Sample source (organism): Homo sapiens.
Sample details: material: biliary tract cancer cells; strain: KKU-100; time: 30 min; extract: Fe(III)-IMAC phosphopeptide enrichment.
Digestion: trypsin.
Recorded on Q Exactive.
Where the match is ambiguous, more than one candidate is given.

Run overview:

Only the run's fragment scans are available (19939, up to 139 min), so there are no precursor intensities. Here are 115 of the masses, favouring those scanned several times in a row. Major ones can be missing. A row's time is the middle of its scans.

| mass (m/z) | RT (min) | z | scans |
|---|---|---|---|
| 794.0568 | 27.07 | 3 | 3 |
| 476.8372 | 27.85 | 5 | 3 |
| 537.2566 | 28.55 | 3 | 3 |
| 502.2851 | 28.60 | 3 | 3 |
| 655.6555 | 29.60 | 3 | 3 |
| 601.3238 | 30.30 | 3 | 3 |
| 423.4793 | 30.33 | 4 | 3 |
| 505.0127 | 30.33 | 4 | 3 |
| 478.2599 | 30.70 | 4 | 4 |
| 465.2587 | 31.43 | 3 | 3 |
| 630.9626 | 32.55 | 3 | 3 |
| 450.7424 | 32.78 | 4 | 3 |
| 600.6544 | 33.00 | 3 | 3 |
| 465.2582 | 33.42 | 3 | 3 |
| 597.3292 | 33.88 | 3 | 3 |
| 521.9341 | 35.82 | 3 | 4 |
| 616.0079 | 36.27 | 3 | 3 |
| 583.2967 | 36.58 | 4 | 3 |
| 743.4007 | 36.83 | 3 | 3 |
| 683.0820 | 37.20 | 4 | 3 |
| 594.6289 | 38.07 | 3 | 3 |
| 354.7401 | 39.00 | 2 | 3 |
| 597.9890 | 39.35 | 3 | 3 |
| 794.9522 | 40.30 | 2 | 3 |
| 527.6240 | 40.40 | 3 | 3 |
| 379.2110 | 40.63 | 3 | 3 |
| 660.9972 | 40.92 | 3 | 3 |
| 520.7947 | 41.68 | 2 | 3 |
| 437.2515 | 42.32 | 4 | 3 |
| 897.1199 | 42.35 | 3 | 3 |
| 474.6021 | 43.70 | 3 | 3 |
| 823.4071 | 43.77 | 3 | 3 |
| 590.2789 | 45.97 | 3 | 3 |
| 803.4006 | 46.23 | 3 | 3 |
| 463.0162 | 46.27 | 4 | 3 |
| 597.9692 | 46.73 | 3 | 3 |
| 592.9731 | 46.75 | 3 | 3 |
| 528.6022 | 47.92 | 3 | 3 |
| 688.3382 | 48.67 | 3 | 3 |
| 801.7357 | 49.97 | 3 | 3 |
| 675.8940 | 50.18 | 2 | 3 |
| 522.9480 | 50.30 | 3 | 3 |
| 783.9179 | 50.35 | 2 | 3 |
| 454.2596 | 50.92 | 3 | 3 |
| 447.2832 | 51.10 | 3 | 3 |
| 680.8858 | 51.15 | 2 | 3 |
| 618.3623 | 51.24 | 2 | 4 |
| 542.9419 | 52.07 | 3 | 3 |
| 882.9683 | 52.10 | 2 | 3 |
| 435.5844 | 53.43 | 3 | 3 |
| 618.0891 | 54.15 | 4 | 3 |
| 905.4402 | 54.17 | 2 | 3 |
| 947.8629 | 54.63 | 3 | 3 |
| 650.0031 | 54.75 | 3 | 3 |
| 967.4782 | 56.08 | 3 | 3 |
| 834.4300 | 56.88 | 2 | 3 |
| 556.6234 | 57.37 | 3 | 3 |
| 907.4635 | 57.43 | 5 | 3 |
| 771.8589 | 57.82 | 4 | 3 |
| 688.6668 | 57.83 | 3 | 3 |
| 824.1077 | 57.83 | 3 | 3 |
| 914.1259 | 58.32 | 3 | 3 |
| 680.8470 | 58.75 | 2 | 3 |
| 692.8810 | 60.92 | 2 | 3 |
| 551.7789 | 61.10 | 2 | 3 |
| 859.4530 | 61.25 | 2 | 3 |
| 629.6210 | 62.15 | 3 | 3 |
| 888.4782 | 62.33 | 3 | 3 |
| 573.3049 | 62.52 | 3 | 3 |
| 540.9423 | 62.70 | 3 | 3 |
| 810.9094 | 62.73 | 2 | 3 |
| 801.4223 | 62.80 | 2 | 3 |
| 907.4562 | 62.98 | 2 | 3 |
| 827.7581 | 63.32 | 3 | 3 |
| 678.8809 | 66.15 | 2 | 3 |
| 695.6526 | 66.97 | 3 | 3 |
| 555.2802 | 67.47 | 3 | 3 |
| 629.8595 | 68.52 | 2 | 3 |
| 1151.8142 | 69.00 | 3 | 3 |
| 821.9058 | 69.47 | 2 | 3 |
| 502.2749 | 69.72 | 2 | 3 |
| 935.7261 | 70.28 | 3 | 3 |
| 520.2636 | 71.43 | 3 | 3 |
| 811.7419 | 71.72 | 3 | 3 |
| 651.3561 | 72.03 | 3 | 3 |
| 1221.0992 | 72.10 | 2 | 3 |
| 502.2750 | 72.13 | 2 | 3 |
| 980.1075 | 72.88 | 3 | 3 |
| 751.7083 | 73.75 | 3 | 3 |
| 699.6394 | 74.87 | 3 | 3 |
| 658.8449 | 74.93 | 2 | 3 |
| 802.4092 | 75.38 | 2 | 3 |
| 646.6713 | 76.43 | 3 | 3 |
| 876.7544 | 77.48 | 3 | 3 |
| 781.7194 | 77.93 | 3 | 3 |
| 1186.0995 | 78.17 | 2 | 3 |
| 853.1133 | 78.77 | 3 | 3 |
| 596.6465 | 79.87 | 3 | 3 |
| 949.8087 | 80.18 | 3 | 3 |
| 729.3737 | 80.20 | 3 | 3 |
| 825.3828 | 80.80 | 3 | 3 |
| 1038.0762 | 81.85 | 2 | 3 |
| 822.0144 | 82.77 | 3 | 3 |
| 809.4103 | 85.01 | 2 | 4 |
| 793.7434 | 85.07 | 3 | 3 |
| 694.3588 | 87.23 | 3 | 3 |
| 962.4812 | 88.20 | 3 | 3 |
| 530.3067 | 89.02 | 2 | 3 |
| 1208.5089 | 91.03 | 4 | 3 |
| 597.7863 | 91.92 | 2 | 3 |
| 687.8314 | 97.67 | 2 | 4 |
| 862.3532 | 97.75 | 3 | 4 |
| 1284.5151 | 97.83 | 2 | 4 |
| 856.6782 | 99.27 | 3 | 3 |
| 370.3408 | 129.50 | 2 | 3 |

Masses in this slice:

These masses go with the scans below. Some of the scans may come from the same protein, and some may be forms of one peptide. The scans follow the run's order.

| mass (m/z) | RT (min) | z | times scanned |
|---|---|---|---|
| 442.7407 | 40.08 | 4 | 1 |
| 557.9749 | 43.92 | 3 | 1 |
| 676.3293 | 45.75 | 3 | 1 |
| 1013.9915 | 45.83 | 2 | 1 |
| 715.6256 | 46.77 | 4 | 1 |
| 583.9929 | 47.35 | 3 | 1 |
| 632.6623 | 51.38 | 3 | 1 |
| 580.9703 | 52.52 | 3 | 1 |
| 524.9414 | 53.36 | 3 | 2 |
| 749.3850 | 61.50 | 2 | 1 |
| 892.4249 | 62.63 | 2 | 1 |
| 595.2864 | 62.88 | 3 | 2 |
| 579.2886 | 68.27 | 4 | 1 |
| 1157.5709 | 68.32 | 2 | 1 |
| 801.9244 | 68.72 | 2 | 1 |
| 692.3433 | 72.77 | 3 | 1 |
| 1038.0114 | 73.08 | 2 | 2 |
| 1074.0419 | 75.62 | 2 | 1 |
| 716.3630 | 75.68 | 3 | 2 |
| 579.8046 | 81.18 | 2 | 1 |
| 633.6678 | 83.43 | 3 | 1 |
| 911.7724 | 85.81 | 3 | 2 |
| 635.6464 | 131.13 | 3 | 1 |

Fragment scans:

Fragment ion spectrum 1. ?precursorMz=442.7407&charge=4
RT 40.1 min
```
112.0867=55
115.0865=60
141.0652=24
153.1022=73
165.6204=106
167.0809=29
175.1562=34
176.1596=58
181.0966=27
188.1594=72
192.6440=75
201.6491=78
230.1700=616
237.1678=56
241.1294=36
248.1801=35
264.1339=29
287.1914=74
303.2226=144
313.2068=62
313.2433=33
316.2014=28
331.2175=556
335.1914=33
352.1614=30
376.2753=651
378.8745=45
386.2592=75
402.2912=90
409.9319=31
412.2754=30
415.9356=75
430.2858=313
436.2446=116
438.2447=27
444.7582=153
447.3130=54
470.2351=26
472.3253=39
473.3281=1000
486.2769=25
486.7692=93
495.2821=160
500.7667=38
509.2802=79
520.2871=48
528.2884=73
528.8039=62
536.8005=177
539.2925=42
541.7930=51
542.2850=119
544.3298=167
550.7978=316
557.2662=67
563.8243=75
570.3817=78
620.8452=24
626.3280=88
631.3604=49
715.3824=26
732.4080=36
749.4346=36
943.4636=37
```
Identified fragments:
  112.0867 imm(R-NH3)
  230.1700 tag ion
  237.1678 y2^2+
  303.2226 a1
  331.2175 b1
  376.2753 y1
  402.2912 a2
  412.2754 b2-H2O
  430.2858 b2
  436.2446 b6-NH3^2+
  444.7582 b6^2+
  473.3281 y2
  500.7667 b7-NH3^2+
  509.2802 b7^2+
  544.3298 b3
  550.7978 b8-H3PO4^2+
  563.8243 y8-H3PO4^2+
  570.3817 y3
  620.8452 y9-H3PO4^2+
  631.3604 b4
  715.3824 b5-NH3
  732.4080 b5
Putative peptide: (+229.16)-TVNSTRET(+79.97)PPK(+229.16), firm

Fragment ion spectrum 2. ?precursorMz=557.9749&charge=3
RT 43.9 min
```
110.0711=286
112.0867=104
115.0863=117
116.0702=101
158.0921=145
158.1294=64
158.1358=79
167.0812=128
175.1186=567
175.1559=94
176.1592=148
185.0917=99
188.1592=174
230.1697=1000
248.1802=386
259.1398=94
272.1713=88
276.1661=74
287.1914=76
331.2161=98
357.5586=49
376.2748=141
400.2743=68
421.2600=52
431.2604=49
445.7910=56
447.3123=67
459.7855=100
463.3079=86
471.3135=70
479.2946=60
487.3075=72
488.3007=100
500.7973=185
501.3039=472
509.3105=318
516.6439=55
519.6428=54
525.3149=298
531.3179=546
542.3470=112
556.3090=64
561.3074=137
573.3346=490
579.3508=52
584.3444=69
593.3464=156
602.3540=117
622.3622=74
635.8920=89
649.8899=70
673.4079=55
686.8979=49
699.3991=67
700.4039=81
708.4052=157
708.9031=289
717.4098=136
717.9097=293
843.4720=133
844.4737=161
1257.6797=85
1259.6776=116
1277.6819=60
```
Identified fragments:
  112.0867 imm(R-NH3)
  158.0921 y1-NH3
  175.1186 y1
  230.1697 tag ion
  259.1398 y2-NH3
  276.1661 y2
  331.2161 b1
  459.7855 b4^2+
  501.3039 b5-H3PO4^2+
  525.3149 p-H3PO4^3+
  556.3090 y7^2+
  561.3074 b3
  573.3346 y5
  593.3464 b7-H3PO4^2+
  622.3622 y9-H3PO4^2+
  649.8899 b8-H3PO4^2+
Putative peptide: (+229.16)-TTEK(+229.16)T(+79.97)PSLTR, firm

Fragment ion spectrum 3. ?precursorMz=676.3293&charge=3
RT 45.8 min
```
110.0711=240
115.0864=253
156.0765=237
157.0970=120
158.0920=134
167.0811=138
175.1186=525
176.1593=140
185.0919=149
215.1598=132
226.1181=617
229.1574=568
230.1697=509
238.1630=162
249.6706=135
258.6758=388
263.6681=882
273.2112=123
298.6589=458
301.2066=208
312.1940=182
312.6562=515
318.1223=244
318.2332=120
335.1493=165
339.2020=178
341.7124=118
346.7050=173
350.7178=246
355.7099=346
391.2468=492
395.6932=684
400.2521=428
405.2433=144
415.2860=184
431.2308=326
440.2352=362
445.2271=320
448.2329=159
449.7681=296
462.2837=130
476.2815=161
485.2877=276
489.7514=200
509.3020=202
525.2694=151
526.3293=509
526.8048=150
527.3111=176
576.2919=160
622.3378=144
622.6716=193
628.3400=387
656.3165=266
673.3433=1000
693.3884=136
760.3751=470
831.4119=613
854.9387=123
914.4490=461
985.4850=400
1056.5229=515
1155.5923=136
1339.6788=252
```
Identified fragments:
  157.0970 PS-CO internal
  158.0920 y1-NH3
  167.0811 PS-H2O internal
  175.1186 y1
  185.0919 PS internal
  226.1181 PQ internal
  229.1574 b2^2+
  230.1697 tag ion
  263.6681 b3-H3PO4^2+
  273.2112 a1
  301.2066 b1
  312.1940 b4-H3PO4^2+
  312.6562 b3^2+
  318.1223 y2-NH3
  335.1493 y2
  339.2020 PQL internal
  355.7099 b5-H3PO4^2+
  395.6932 b5-H2O^2+
  405.2433 b6-H3PO4^2+
  445.2271 b6-H2O^2+
  448.2329 y3
  476.2815 b8-H3PO4^2+
  489.7514 b7^2+
  525.2694 b8^2+
  526.3293 b3-H3PO4
  576.2919 y4
  656.3165 y5-NH3
  673.3433 y5
  760.3751 y6
  831.4119 y7
  914.4490 y8-CH4SO
  985.4850 y9-CH4SO
  1056.5229 y10-CH4SO
  1155.5923 y11-CH4SO
  1339.6788 y13-CH4SO
Putative peptide: (+229.16)-ARS(+79.97)PSVAAM(+15.99)ASPQLC(+57.02)R, firm

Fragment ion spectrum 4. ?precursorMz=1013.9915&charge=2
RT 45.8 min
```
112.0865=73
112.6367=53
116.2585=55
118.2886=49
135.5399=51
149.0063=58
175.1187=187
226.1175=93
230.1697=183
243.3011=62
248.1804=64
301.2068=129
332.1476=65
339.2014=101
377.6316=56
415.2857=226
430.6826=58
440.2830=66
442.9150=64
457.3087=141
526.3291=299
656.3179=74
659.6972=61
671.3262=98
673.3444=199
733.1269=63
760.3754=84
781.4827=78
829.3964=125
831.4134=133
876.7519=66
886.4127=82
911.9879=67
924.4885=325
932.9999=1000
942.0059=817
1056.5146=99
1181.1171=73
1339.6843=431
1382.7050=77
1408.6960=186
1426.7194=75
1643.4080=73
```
Same neutral mass as scan 3, at another charge and at about the same time. The peaks in common include scan 3's b1, y1, y5, y6 and y7.
Identified fragments:
  112.0865 imm(R-NH3)
  175.1187 y1
  230.1697 tag ion
  301.2068 b1
  339.2014 PQL internal
  440.2830 b2-NH3
  457.3087 b2
  526.3291 b3-H3PO4
  656.3179 y5-NH3
  673.3444 y5
  760.3754 y6
  831.4134 y7
  1339.6843 y13-CH4SO
Putative peptide: (+229.16)-ARS(+79.97)PSVAAM(+15.99)ASPQLC(+57.02)R, fair; alternatively (+229.16)-ARSPS(+79.97)VAAM(+15.99)ASPQLC(+57.02)R, speculative
The peaks do not settle the modification site.

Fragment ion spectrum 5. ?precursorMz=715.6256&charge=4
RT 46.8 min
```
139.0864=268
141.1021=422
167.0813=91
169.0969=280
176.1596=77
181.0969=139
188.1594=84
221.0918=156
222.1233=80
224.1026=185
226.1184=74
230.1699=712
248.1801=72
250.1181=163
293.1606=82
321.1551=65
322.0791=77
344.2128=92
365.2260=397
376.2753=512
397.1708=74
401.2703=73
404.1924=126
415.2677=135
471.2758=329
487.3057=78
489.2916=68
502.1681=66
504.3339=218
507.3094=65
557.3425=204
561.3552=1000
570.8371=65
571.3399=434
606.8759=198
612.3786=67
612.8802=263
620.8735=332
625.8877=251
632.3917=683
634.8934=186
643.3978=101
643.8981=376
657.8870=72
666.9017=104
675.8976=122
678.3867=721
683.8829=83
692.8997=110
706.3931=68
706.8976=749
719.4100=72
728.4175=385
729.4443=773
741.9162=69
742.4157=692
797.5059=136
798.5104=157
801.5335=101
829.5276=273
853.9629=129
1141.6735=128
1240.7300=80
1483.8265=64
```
Identified fragments:
  226.1184 GAP internal
  230.1699 tag ion
  322.0791 PGS(+79.97) internal
  344.2128 b1
  365.2260 y5^2+
  376.2753 y1
  415.2677 b3^2+
  487.3057 y2-NH3
  504.3339 y2
  507.3094 b5^2+
  561.3552 y3
  571.3399 b6^2+
  620.8735 b7^2+
  632.3917 y4
  729.4443 y5
  801.5335 a3
  829.5276 b3
  1141.6735 b6
  1240.7300 b7
Putative peptide: (+229.16)-NQK(+229.16)PSQVNGAPGS(+79.97)PTEPAGQK(+229.16), fair; alternatively (+229.16)-NQK(+229.16)PSQVNGAPGSPT(+79.97)EPAGQK(+229.16), speculative
The peaks do not settle the modification site.

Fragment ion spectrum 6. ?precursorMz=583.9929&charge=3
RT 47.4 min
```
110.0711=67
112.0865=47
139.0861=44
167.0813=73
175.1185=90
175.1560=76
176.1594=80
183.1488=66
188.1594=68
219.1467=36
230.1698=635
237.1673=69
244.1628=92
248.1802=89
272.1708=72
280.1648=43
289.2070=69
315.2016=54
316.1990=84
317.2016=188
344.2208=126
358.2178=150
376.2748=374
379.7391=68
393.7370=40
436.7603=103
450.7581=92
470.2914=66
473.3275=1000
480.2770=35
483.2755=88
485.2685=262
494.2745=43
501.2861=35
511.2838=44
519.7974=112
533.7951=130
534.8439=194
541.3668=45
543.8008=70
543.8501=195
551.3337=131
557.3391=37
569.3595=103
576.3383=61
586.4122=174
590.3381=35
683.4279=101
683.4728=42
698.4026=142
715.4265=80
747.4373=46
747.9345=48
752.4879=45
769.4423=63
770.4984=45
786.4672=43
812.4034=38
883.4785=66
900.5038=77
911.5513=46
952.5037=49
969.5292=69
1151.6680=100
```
Identified fragments:
  112.0865 imm(R-NH3)
  230.1698 tag ion
  237.1673 y2^2+
  244.1628 b2^2+
  358.2178 b4^2+
  376.2748 y1
  393.7370 b5^2+
  450.7581 b6^2+
  470.2914 b2-NH3
  473.3275 y2
  485.2685 b7-H3PO4^2+
  533.7951 b8-H3PO4^2+
  551.3337 p-H3PO4^3+
  569.3595 b3-NH3
  586.4122 y3
  590.3381 b9-H3PO4^2+
  698.4026 b4-NH3
  715.4265 b4
  752.4879 y5-H3PO4
  769.4423 b5-NH3
  786.4672 b5
  883.4785 b6-NH3
  900.5038 b6
  969.5292 b7-H3PO4
Putative peptide: (+229.16)-TRVEANS(+79.97)PLPK(+229.16), firm

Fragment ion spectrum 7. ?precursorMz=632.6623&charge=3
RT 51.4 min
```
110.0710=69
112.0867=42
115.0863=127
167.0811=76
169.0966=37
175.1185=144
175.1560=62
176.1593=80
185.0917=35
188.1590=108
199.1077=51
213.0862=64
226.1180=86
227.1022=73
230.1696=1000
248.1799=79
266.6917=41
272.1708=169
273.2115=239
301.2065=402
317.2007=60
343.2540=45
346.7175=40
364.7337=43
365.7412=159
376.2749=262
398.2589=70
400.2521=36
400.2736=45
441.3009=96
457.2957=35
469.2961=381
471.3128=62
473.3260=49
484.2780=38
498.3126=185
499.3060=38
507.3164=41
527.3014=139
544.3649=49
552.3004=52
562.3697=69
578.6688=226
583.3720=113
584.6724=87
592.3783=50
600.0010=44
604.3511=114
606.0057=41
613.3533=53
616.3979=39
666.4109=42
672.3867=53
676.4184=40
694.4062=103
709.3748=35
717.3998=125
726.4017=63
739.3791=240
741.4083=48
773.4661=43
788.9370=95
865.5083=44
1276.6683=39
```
Identified fragments:
  112.0867 imm(R-NH3)
  230.1696 tag ion
  266.6917 y2^2+
  273.2115 a1
  301.2065 b1
  365.7412 y4^2+
  376.2749 y1
  398.2589 b2
  400.2521 y5-H3PO4^2+
  499.3060 a3
  527.3014 b3
  600.0010 p-H3PO4^3+
  616.3979 y3-NH3
  739.3791 b5
Putative peptide: (+229.16)-APEPDLM(+15.99)S(+79.97)PTRK(+229.16), firm

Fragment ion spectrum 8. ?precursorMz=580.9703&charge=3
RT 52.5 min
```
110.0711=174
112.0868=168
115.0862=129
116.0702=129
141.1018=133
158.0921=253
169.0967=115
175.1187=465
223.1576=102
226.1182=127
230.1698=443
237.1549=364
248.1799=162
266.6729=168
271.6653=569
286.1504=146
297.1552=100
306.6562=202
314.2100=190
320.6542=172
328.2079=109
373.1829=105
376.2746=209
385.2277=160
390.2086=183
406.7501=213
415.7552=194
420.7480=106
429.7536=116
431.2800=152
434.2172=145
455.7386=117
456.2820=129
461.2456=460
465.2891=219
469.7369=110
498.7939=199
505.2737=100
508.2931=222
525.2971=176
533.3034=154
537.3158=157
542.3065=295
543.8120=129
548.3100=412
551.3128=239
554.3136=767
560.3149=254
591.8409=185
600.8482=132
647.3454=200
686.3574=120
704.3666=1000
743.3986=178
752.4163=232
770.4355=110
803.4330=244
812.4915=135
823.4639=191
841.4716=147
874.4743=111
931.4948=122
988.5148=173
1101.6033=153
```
Identified fragments:
  112.0868 imm(R-NH3)
  158.0921 y1-NH3
  175.1187 y1
  230.1698 tag ion
  237.1549 b2^2+
  271.6653 b3-H3PO4^2+
  286.1504 y3-NH3
  320.6542 b3^2+
  328.2079 b4-H3PO4^2+
  373.1829 y4-NH3
  385.2277 b6-H3PO4^2+
  390.2086 y4
  420.7480 b7-H3PO4^2+
  434.2172 b6^2+
  461.2456 y5
  469.7369 b7^2+
  498.7939 b9-H3PO4^2+
  542.3065 y6-H2O
  548.3100 p-H3PO4^3+
  560.3149 y6
  591.8409 b11-H3PO4^2+
  647.3454 y7
  686.3574 y8-H2O
  704.3666 y8
  803.4330 y9
  874.4743 y10
  931.4948 y11
  988.5148 y12
  1101.6033 y13
Putative peptide: (+229.16)-SRS(+79.97)LGGAVGSVASGAR, good

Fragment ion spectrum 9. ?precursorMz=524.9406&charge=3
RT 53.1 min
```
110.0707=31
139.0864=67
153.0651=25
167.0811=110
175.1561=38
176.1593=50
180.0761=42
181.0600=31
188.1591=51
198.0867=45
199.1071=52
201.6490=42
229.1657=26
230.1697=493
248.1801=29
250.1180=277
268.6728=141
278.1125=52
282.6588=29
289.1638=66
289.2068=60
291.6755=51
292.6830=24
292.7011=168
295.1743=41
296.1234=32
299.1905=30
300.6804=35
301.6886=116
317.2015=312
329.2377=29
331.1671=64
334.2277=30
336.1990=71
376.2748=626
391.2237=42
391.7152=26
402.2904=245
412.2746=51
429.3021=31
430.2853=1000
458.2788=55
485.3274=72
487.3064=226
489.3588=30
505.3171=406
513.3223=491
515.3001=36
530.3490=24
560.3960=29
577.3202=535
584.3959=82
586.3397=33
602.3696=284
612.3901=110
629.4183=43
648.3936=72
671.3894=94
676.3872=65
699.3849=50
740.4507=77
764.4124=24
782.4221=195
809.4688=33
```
Identified fragments:
  230.1697 tag ion
  289.2068 a1
  292.6830 y3-H2O^2+
  301.6886 y3^2+
  317.2015 b1
  336.1990 y4-H3PO4^2+
  376.2748 y1
  402.2904 a2
  412.2746 b2-H2O
  430.2853 b2
  487.3064 y2-H2O
  505.3171 y2
  513.3223 b3-CH4SO
  577.3202 b3
  602.3696 y3
  612.3901 b4-CH4SO
  648.3936 a4
  671.3894 y4-H3PO4
  676.3872 b4
  740.4507 b5-CH4SO
Putative peptide: (+229.16)-SIM(+15.99)VQS(+79.97)PEK(+229.16), firm

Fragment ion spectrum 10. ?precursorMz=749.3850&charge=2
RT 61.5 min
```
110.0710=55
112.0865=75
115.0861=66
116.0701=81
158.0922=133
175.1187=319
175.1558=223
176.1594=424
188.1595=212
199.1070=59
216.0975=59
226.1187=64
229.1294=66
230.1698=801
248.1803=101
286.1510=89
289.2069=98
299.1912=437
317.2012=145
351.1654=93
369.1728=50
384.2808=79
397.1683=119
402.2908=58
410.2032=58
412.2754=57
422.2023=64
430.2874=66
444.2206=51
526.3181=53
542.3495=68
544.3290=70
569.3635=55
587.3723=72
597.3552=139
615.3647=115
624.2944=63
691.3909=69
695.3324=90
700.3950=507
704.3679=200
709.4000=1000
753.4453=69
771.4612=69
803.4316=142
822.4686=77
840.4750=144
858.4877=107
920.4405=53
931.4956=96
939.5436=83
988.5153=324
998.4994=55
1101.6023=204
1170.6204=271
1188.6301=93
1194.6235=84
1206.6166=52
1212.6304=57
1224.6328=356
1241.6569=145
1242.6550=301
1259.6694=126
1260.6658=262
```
Relative to scan 8, this peptide measures about 243.13 Da lighter. Recurring here: scan 8's y1, y8, y9, y11, y12 and y13.
Identified fragments:
  112.0865 imm(R-NH3)
  158.0922 y1-NH3
  175.1187 y1
  216.0975 ASG internal
  229.1294 y2-NH3
  230.1698 tag ion
  286.1510 y3-NH3
  369.1728 a1
  397.1683 b1
  412.2754 b2-H3PO4
  444.2206 y5-NH3
  526.3181 b4-H3PO4
  597.3552 b5-H3PO4
  624.2944 b4
  695.3324 b5
  700.3950 p-H3PO4^2+
  704.3679 y8
  753.4453 b7-H3PO4
  803.4316 y9
  840.4750 b8-H3PO4
  920.4405 b8-H2O
  931.4956 y11
  939.5436 b9-H3PO4
  988.5153 y12
  1101.6023 y13
Putative peptide: (+229.16)-S(+79.97)LGGAVGSVASGAR, firm

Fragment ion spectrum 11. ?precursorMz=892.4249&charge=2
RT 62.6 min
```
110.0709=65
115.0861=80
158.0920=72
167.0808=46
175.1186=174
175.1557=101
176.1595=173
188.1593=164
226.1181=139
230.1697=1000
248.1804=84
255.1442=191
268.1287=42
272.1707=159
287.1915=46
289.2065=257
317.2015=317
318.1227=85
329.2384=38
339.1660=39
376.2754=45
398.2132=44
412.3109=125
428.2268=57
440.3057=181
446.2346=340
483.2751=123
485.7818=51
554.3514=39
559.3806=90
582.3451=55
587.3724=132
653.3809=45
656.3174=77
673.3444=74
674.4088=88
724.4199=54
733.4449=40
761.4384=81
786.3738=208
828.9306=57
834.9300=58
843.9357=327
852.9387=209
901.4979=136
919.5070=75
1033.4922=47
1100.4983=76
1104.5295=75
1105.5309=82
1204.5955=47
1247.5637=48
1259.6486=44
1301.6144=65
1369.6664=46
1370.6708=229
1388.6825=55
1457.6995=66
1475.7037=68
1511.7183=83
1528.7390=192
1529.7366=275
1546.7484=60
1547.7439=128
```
Identified fragments:
  158.0920 y1-NH3
  175.1186 y1
  230.1697 tag ion
  289.2065 a1
  317.2015 b1
  318.1227 y2-NH3
  483.2751 b3-H3PO4
  582.3451 b4-H3PO4
  653.3809 b5-H3PO4
  656.3174 y5-NH3
  673.3444 y5
  724.4199 b6-H3PO4
  1033.4922 y9
  1104.5295 y10
  1105.5309 y10 13C
  1369.6664 y13-H3PO4
Putative peptide: (+229.16)-SPS(+79.97)VAAMASPQLC(+57.02)R, firm

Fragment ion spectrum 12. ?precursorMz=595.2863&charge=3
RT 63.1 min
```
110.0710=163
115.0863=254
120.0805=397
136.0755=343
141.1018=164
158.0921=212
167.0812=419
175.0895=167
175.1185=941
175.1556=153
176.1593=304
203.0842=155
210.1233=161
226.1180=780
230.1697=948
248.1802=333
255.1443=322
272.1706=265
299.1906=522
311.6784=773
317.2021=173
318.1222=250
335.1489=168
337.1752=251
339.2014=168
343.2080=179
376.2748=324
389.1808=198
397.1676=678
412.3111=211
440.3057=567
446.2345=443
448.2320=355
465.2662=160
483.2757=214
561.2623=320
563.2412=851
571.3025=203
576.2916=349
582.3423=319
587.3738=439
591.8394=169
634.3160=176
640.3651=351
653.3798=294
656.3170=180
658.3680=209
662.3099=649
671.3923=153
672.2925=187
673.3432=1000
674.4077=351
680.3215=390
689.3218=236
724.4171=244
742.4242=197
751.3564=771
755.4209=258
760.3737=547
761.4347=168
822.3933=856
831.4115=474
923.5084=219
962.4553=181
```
Against scan 3, the neutral mass is about 243.13 Da lighter. Recurring here: that scan's y1, y2, y3, y4, y5, y6 and y7.
Identified fragments:
  158.0921 y1-NH3
  175.0895 AM-CO internal
  175.1185 y1
  203.0842 AM internal
  226.1180 PQ internal
  230.1697 tag ion
  318.1222 y2-NH3
  335.1489 y2
  337.1752 y5^2+
  339.2014 PQL internal
  397.1676 b1
  448.2320 y3
  483.2757 b3-H3PO4
  563.2412 b3-H2O
  576.2916 y4
  582.3423 b4-H3PO4
  653.3798 b5-H3PO4
  656.3170 y5-NH3
  662.3099 b4-H2O
  673.3432 y5
  680.3215 b4
  724.4171 b6-H3PO4
  751.3564 b5
  760.3737 y6
  822.3933 b6
  831.4115 y7
  962.4553 y8
Putative peptide: (+229.16)-S(+79.97)PSVAAMASPQLC(+57.02)R, firm

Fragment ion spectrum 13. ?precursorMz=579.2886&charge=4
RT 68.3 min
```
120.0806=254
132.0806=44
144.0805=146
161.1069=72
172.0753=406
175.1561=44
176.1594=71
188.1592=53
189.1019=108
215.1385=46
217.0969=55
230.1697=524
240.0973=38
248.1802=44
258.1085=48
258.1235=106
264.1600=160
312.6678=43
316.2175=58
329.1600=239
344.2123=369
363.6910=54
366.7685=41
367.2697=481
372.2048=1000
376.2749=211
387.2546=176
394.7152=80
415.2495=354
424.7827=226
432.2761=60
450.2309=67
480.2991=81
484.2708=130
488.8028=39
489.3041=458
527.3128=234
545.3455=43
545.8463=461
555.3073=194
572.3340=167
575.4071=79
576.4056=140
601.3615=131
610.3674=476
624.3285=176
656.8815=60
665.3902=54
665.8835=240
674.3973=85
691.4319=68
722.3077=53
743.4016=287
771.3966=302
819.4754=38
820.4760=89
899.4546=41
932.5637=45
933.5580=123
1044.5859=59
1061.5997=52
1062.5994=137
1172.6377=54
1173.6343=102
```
Identified fragments:
  120.0806 imm(F)
  230.1697 tag ion
  240.0973 QE-H2O internal
  258.1085 QE internal
  316.2175 a1
  344.2123 b1
  367.2697 y2^2+
  376.2749 y1
  387.2546 a2
  415.2495 b2
  424.7827 y3^2+
  480.2991 y4-H2O^2+
  484.2708 b3-H3PO4
  489.3041 y4^2+
  545.8463 y5^2+
  555.3073 b4-H3PO4
  601.3615 y6-H2O^2+
  610.3674 y6^2+
  665.3902 y7-H2O^2+
  665.8835 y7-NH3^2+
  674.3973 y7^2+
  722.3077 b5-H3PO4
Putative peptide: (+229.16)-NAS(+79.97)AS(+79.97)FQELEDK(+229.16)K(+229.16), firm

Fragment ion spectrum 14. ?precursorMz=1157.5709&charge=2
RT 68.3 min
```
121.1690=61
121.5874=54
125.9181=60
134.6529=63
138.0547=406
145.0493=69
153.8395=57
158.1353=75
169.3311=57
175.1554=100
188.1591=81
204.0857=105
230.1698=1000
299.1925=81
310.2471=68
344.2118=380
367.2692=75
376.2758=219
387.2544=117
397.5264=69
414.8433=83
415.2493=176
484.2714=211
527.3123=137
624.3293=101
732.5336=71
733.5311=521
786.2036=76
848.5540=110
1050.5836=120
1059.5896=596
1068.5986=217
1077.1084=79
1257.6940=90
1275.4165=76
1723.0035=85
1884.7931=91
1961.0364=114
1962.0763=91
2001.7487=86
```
The same neutral mass as scan 13, at another charge and at about the same time. Shared peaks include scan 13's b1, b2 and y1.
Identified fragments:
  230.1698 tag ion
  344.2118 b1
  376.2758 y1
  387.2544 a2
  415.2493 b2
  484.2714 b3-H3PO4
  733.5311 y2
  848.5540 y3
Putative peptide: (+229.16)-NAS(+79.97)AS(+79.97)FQELEDK(+229.16)K(+229.16), firm

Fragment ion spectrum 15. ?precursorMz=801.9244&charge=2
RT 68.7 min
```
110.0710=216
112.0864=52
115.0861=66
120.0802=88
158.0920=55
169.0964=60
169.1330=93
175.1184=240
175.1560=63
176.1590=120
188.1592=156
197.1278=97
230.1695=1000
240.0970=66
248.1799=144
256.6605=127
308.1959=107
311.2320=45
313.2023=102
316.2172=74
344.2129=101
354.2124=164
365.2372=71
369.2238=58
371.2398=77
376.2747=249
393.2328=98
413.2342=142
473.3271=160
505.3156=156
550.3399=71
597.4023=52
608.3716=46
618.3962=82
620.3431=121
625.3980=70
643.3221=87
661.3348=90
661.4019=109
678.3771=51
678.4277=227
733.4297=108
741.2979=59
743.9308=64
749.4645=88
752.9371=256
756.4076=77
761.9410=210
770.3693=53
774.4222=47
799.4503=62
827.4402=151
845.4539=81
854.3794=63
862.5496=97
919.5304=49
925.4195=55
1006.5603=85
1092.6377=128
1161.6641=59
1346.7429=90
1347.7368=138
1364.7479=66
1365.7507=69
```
Identified fragments:
  112.0864 imm(R-NH3)
  158.0920 y1-NH3
  175.1184 y1
  230.1695 tag ion
  308.1959 PPL internal
  316.2172 a1
  344.2129 b1
  354.2124 y3-NH3
  371.2398 y3
  413.2342 b2-H3PO4
  643.3221 b4-H3PO4
  661.4019 y6-NH3
  678.4277 y6
  741.2979 b4
  749.4645 y7
  752.9371 p-H3PO4^2+
  756.4076 b5-H3PO4
  827.4402 b6-H3PO4
  854.3794 b5
  862.5496 y8
  925.4195 b6
  1092.6377 y10
  1161.6641 y11-H3PO4
Putative peptide: (+229.16)-NS(+79.97)TELAPPLPVR, firm

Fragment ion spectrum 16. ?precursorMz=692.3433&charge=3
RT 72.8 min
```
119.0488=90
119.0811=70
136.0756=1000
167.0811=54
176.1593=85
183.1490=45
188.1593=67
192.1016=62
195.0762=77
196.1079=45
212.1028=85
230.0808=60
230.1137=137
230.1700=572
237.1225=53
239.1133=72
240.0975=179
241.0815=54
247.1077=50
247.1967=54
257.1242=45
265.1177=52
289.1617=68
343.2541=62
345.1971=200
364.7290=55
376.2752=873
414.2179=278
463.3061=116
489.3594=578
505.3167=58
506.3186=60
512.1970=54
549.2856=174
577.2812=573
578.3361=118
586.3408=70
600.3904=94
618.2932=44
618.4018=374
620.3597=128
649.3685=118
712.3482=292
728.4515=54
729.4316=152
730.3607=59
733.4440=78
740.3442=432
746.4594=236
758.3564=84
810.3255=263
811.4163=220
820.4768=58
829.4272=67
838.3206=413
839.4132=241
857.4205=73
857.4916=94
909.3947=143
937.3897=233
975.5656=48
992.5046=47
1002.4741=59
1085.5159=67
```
Identified fragments:
  136.0756 imm(Y)
  212.1028 TQ-H2O internal
  230.1137 TQ internal
  230.1700 tag ion
  237.1225 YT-CO internal
  247.1077 YT-H2O internal
  257.1242 QQ internal
  265.1177 YT internal
  345.1971 b1
  364.7290 y4-H2O^2+
  376.2752 y1
  414.2179 b2-H3PO4
  489.3594 y2
  512.1970 b2
  577.2812 b3-H3PO4
  600.3904 y3-H2O
  618.4018 y3
  728.4515 y4-H2O
  729.4316 y4-NH3
  740.3442 b4-H3PO4
  746.4594 y4
  810.3255 a4
  838.3206 b4
  839.4132 b5-H3PO4
  857.4916 y5-NH3
  909.3947 a5
  937.3897 b5
  975.5656 y6
  1002.4741 b6-H3PO4
Putative peptide: (+229.16)-DS(+79.97)YYVYTQQELK(+229.16), firm

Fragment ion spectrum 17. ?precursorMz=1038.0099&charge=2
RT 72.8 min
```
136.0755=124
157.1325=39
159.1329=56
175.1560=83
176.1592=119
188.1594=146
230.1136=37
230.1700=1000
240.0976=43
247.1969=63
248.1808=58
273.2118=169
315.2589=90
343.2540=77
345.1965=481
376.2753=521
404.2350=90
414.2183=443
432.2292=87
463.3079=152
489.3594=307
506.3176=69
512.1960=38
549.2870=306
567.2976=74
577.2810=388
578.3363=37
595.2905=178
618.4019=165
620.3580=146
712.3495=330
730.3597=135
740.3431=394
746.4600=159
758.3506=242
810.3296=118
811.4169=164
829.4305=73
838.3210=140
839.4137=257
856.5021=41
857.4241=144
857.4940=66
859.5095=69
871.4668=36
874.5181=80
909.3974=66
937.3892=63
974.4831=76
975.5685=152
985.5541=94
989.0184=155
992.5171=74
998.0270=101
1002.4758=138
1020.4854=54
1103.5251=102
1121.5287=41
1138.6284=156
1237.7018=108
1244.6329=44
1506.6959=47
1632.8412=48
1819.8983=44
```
The same neutral mass as scan 16, at another charge and at about the same time. The peaks in common include that scan's b2, b4, b5, y1, y2, y3, y4 and y6.
Identified fragments:
  136.0755 imm(Y)
  230.1136 TQ internal
  230.1700 tag ion
  345.1965 b1
  376.2753 y1
  414.2183 b2-H3PO4
  489.3594 y2
  512.1960 b2
  577.2810 b3-H3PO4
  618.4019 y3
  740.3431 b4-H3PO4
  746.4600 y4
  810.3296 a4
  838.3210 b4
  839.4137 b5-H3PO4
  856.5021 y5-H2O
  857.4940 y5-NH3
  874.5181 y5
  909.3974 a5
  937.3892 b5
  975.5685 y6
  989.0184 p-H3PO4^2+
  1002.4758 b6-H3PO4
  1103.5251 b7-H3PO4
  1138.6284 y7
  1237.7018 y8
  1632.8412 y11-H3PO4
Putative peptide: (+229.16)-DS(+79.97)YYVYTQQELK(+229.16), firm

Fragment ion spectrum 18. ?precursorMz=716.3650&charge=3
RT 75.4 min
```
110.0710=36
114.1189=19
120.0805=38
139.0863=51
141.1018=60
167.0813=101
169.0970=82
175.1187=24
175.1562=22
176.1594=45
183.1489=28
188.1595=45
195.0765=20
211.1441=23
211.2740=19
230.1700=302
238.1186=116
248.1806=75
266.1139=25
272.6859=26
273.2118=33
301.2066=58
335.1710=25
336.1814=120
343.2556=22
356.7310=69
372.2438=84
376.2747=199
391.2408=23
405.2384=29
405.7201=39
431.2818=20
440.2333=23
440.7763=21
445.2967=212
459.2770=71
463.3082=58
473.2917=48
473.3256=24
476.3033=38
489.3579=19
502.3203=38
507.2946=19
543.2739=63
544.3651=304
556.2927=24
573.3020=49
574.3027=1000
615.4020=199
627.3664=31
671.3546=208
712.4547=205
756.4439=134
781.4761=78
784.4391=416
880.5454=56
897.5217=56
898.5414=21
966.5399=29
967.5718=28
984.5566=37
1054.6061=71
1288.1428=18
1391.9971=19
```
Identified fragments:
  141.1018 PA-CO internal
  169.0970 PA internal
  183.1489 PL-CO internal
  211.1441 PL internal
  230.1700 tag ion
  272.6859 y3-H3PO4^2+
  273.2118 a1
  301.2066 b1
  356.7310 y5-H3PO4^2+
  372.2438 b2
  376.2747 y1
  405.7201 y5^2+
  431.2818 a3
  440.2333 y6-H3PO4^2+
  445.2967 y2-H3PO4
  459.2770 b3
  543.2739 y2
  544.3651 y3-H3PO4
  556.2927 b4-H2O
  574.3027 b4
  615.4020 y4-H3PO4
  671.3546 b5
  712.4547 y5-H3PO4
  756.4439 a6
  784.4391 b6
  897.5217 b7
  966.5399 b8-H2O
  984.5566 b8
Putative peptide: (+229.16)-AASDPLLSSVS(+79.97)PAVS(+79.97)K(+229.16), good; alternatively (+229.16)-AASDPLLSS(+79.97)VSPAVS(+79.97)K(+229.16), speculative
The peaks do not settle the modification site.

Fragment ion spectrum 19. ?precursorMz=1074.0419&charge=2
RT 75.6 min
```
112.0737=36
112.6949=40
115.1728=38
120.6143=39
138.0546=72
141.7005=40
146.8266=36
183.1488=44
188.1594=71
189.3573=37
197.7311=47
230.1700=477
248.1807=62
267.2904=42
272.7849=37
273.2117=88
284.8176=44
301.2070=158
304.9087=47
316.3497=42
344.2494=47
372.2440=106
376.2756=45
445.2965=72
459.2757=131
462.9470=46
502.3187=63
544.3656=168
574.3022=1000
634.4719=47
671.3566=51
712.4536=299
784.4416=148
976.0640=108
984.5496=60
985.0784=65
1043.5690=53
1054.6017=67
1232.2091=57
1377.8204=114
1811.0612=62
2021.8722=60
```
Same neutral mass as scan 18, in a different charge state and at about the same time. The peaks in common include that scan's b1, b2, b3, b4, b5, b6, b8 and y1.
Identified fragments:
  230.1700 tag ion
  273.2117 a1
  301.2070 b1
  344.2494 a2
  372.2440 b2
  376.2756 y1
  445.2965 y2-H3PO4
  459.2757 b3
  544.3656 y3-H3PO4
  574.3022 b4
  671.3566 b5
  712.4536 y5-H3PO4
  784.4416 b6
  984.5496 b8
Putative peptide: (+229.16)-AASDPLLSSVS(+79.97)PAVS(+79.97)K(+229.16), fair; alternatively (+229.16)-AASDPLLSS(+79.97)VSPAVS(+79.97)K(+229.16), speculative
The peaks do not settle the modification site.

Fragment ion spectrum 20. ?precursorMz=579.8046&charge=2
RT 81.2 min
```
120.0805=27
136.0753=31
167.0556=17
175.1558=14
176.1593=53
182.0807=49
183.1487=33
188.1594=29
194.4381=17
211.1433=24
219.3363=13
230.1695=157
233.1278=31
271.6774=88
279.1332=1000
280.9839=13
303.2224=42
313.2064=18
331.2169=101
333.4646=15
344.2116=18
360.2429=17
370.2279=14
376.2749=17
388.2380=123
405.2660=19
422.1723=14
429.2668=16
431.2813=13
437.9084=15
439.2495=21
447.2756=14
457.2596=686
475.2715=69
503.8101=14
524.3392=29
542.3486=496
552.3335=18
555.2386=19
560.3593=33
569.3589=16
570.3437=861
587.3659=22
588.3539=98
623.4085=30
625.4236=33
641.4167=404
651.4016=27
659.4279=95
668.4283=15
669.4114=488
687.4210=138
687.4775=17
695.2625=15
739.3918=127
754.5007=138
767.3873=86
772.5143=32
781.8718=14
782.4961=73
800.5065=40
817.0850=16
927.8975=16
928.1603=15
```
Identified fragments:
  136.0753 imm(Y)
  182.0807 y1
  183.1487 LP-CO internal
  211.1433 LP internal
  230.1695 tag ion
  279.1332 y2
  303.2224 a1
  331.2169 b1
  360.2429 a2
  370.2279 b2-H2O
  388.2380 b2
  457.2596 b3-H3PO4
  555.2386 b3
  570.3437 b4-H3PO4
  669.4114 b5-H3PO4
  739.3918 a5
  767.3873 b5
  782.4961 b6-H3PO4
Putative peptide: (+229.16)-TGS(+79.97)IVLPY, firm

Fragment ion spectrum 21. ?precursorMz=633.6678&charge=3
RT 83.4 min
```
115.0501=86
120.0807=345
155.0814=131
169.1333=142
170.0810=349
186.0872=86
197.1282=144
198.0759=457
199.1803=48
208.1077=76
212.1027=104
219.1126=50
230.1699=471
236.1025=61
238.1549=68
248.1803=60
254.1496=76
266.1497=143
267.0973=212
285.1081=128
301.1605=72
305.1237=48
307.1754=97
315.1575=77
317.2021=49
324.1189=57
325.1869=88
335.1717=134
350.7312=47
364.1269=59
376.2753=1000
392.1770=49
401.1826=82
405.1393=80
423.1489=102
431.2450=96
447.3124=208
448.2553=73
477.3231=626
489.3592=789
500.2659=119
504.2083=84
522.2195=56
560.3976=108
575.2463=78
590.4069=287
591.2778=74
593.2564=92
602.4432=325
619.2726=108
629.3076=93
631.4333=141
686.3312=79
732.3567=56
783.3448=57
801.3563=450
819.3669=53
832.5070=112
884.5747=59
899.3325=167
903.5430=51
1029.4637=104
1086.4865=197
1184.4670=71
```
Identified fragments:
  230.1699 tag ion
  317.2021 b1
  376.2753 y1
  431.2450 b2
  489.3592 y2
  500.2659 b3-H3PO4
  602.4432 y3
  629.3076 b4-H3PO4
  686.3312 b5-H3PO4
  801.3563 b6-H3PO4
  899.3325 b6
  1029.4637 b8-H3PO4
  1086.4865 b9-H3PO4
  1184.4670 b9
Putative peptide: (+229.16)-SNS(+79.97)EGDLDGLILK(+229.16), firm

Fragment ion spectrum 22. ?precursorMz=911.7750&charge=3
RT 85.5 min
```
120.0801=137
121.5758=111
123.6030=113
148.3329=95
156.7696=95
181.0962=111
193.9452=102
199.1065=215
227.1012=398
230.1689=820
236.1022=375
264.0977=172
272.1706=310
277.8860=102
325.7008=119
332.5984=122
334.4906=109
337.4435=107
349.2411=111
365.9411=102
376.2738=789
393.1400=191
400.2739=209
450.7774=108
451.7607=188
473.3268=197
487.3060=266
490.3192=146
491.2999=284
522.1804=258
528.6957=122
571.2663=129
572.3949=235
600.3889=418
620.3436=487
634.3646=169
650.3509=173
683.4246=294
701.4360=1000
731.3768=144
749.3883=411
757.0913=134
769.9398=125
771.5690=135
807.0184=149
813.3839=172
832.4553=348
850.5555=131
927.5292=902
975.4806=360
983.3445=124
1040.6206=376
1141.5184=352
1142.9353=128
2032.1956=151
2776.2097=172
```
Identified fragments:
  181.0962 TP-H2O internal
  199.1065 TP internal
  227.1012 PE internal
  230.1689 tag ion
  376.2738 y1
  400.2739 b2
  487.3060 b3
  491.2999 y2
  572.3949 a4
  600.3889 b4
  620.3436 y3
  683.4246 b5-H2O
  701.4360 b5
  731.3768 y4-H2O
  749.3883 y4
  927.5292 b7
  975.4806 y6
  1040.6206 b8
Putative peptide: (+229.16)-LGSLTPEIVST(+79.97)PSS(+79.97)PEEEDK(+229.16), tentative; alternatively (+229.16)-LGSLTPEIVS(+79.97)TPSS(+79.97)PEEEDK(+229.16), speculative; alternatively (+229.16)-LGSLTPEIVS(+79.97)T(+79.97)PSSPEEEDK(+229.16), speculative; alternatively (+229.16)-LGSLTPEIVSTPS(+79.97)S(+79.97)PEEEDK(+229.16), speculative
The peaks do not settle the modification site.

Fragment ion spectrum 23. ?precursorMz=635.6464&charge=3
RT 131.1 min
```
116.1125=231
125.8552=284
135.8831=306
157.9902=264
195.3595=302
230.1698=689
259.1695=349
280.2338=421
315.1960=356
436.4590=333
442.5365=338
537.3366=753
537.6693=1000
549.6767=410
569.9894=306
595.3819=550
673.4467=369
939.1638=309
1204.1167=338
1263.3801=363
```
Identified fragments: -
Putative peptide: no peptide assigned

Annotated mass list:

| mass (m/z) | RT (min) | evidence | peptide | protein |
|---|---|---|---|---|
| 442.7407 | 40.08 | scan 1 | (+229.16)-TVNSTRET(+79.97)PPK(+229.16) | HP1BP3 |
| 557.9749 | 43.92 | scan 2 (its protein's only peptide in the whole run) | (+229.16)-TTEK(+229.16)T(+79.97)PSLTR | XIAP (rests on one peptide) |
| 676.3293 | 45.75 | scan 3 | (+229.16)-ARS(+79.97)PSVAAM(+15.99)ASPQLC(+57.02)R | MPST |
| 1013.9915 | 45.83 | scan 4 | (+229.16)-ARS(+79.97)PSVAAM(+15.99)ASPQLC(+57.02)R (site uncertain) | MPST |
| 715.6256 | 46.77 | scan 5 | (+229.16)-NQK(+229.16)PSQVNGAPGS(+79.97)PTEPAGQK(+229.16) (site uncertain) | MYBBP1A |
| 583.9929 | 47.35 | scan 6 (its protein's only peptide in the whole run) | (+229.16)-TRVEANS(+79.97)PLPK(+229.16) | SYNC (rests on one peptide) |
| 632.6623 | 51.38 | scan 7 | (+229.16)-APEPDLM(+15.99)S(+79.97)PTRK(+229.16) | DOCK5 |
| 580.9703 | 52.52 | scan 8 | (+229.16)-SRS(+79.97)LGGAVGSVASGAR | ZNRF2 |
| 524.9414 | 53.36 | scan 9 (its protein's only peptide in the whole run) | (+229.16)-SIM(+15.99)VQS(+79.97)PEK(+229.16) | WRN (rests on one peptide) |
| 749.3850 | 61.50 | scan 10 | (+229.16)-S(+79.97)LGGAVGSVASGAR | ZNRF2 |
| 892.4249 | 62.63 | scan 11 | (+229.16)-SPS(+79.97)VAAMASPQLC(+57.02)R | MPST |
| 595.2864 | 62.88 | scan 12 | (+229.16)-S(+79.97)PSVAAMASPQLC(+57.02)R | MPST |
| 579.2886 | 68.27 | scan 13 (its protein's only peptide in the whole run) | (+229.16)-NAS(+79.97)AS(+79.97)FQELEDK(+229.16)K(+229.16) | DNAJC2 (rests on one peptide) |
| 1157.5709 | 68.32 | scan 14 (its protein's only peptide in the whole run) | (+229.16)-NAS(+79.97)AS(+79.97)FQELEDK(+229.16)K(+229.16) | DNAJC2 (rests on one peptide) |
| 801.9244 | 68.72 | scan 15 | (+229.16)-NS(+79.97)TELAPPLPVR | DOCK5 |
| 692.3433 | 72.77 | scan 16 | (+229.16)-DS(+79.97)YYVYTQQELK(+229.16) | DOCK5 |
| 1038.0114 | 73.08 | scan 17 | (+229.16)-DS(+79.97)YYVYTQQELK(+229.16) | DOCK5 |
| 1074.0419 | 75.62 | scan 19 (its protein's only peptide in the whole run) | (+229.16)-AASDPLLSSVS(+79.97)PAVS(+79.97)K(+229.16) (site uncertain) | TFE3 (rests on one peptide) |
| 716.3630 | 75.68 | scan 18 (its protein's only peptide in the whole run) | (+229.16)-AASDPLLSSVS(+79.97)PAVS(+79.97)K(+229.16) (site uncertain) | TFE3 (rests on one peptide) |
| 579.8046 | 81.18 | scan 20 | (+229.16)-TGS(+79.97)IVLPY | DOCK5 |
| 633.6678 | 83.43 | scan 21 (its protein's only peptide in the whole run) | (+229.16)-SNS(+79.97)EGDLDGLILK(+229.16) | ZNF84 (rests on one peptide) |
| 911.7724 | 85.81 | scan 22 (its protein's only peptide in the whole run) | (+229.16)-LGSLTPEIVST(+79.97)PSS(+79.97)PEEEDK(+229.16) (only a guess) | UBXN2B, if the peptide is right (rests on one peptide) |
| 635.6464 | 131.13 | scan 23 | no label | - |

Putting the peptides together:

- Scans 3, 4, 11 and 12: 2 peptides of Isoform 2 of 3-mercaptopyruvate sulfurtransferase (MPST, P25325-2). These scans cover residues 13-28 of its 317 residues.
- Scans 7, 15, 16, 17 and 20: 4 peptides of Dedicator of cytokinesis protein 5 (DOCK5, Q9H7D0). These scans cover residues 1286-1297, 1654-1661, 1749-1760 and 1833-1844 of its 1870 residues.
- Scans 8 and 10: 2 peptides of E3 ubiquitin-protein ligase ZNRF2 (ZNRF2, Q8NHG8). These scans cover residues 80-95 of its 242 residues.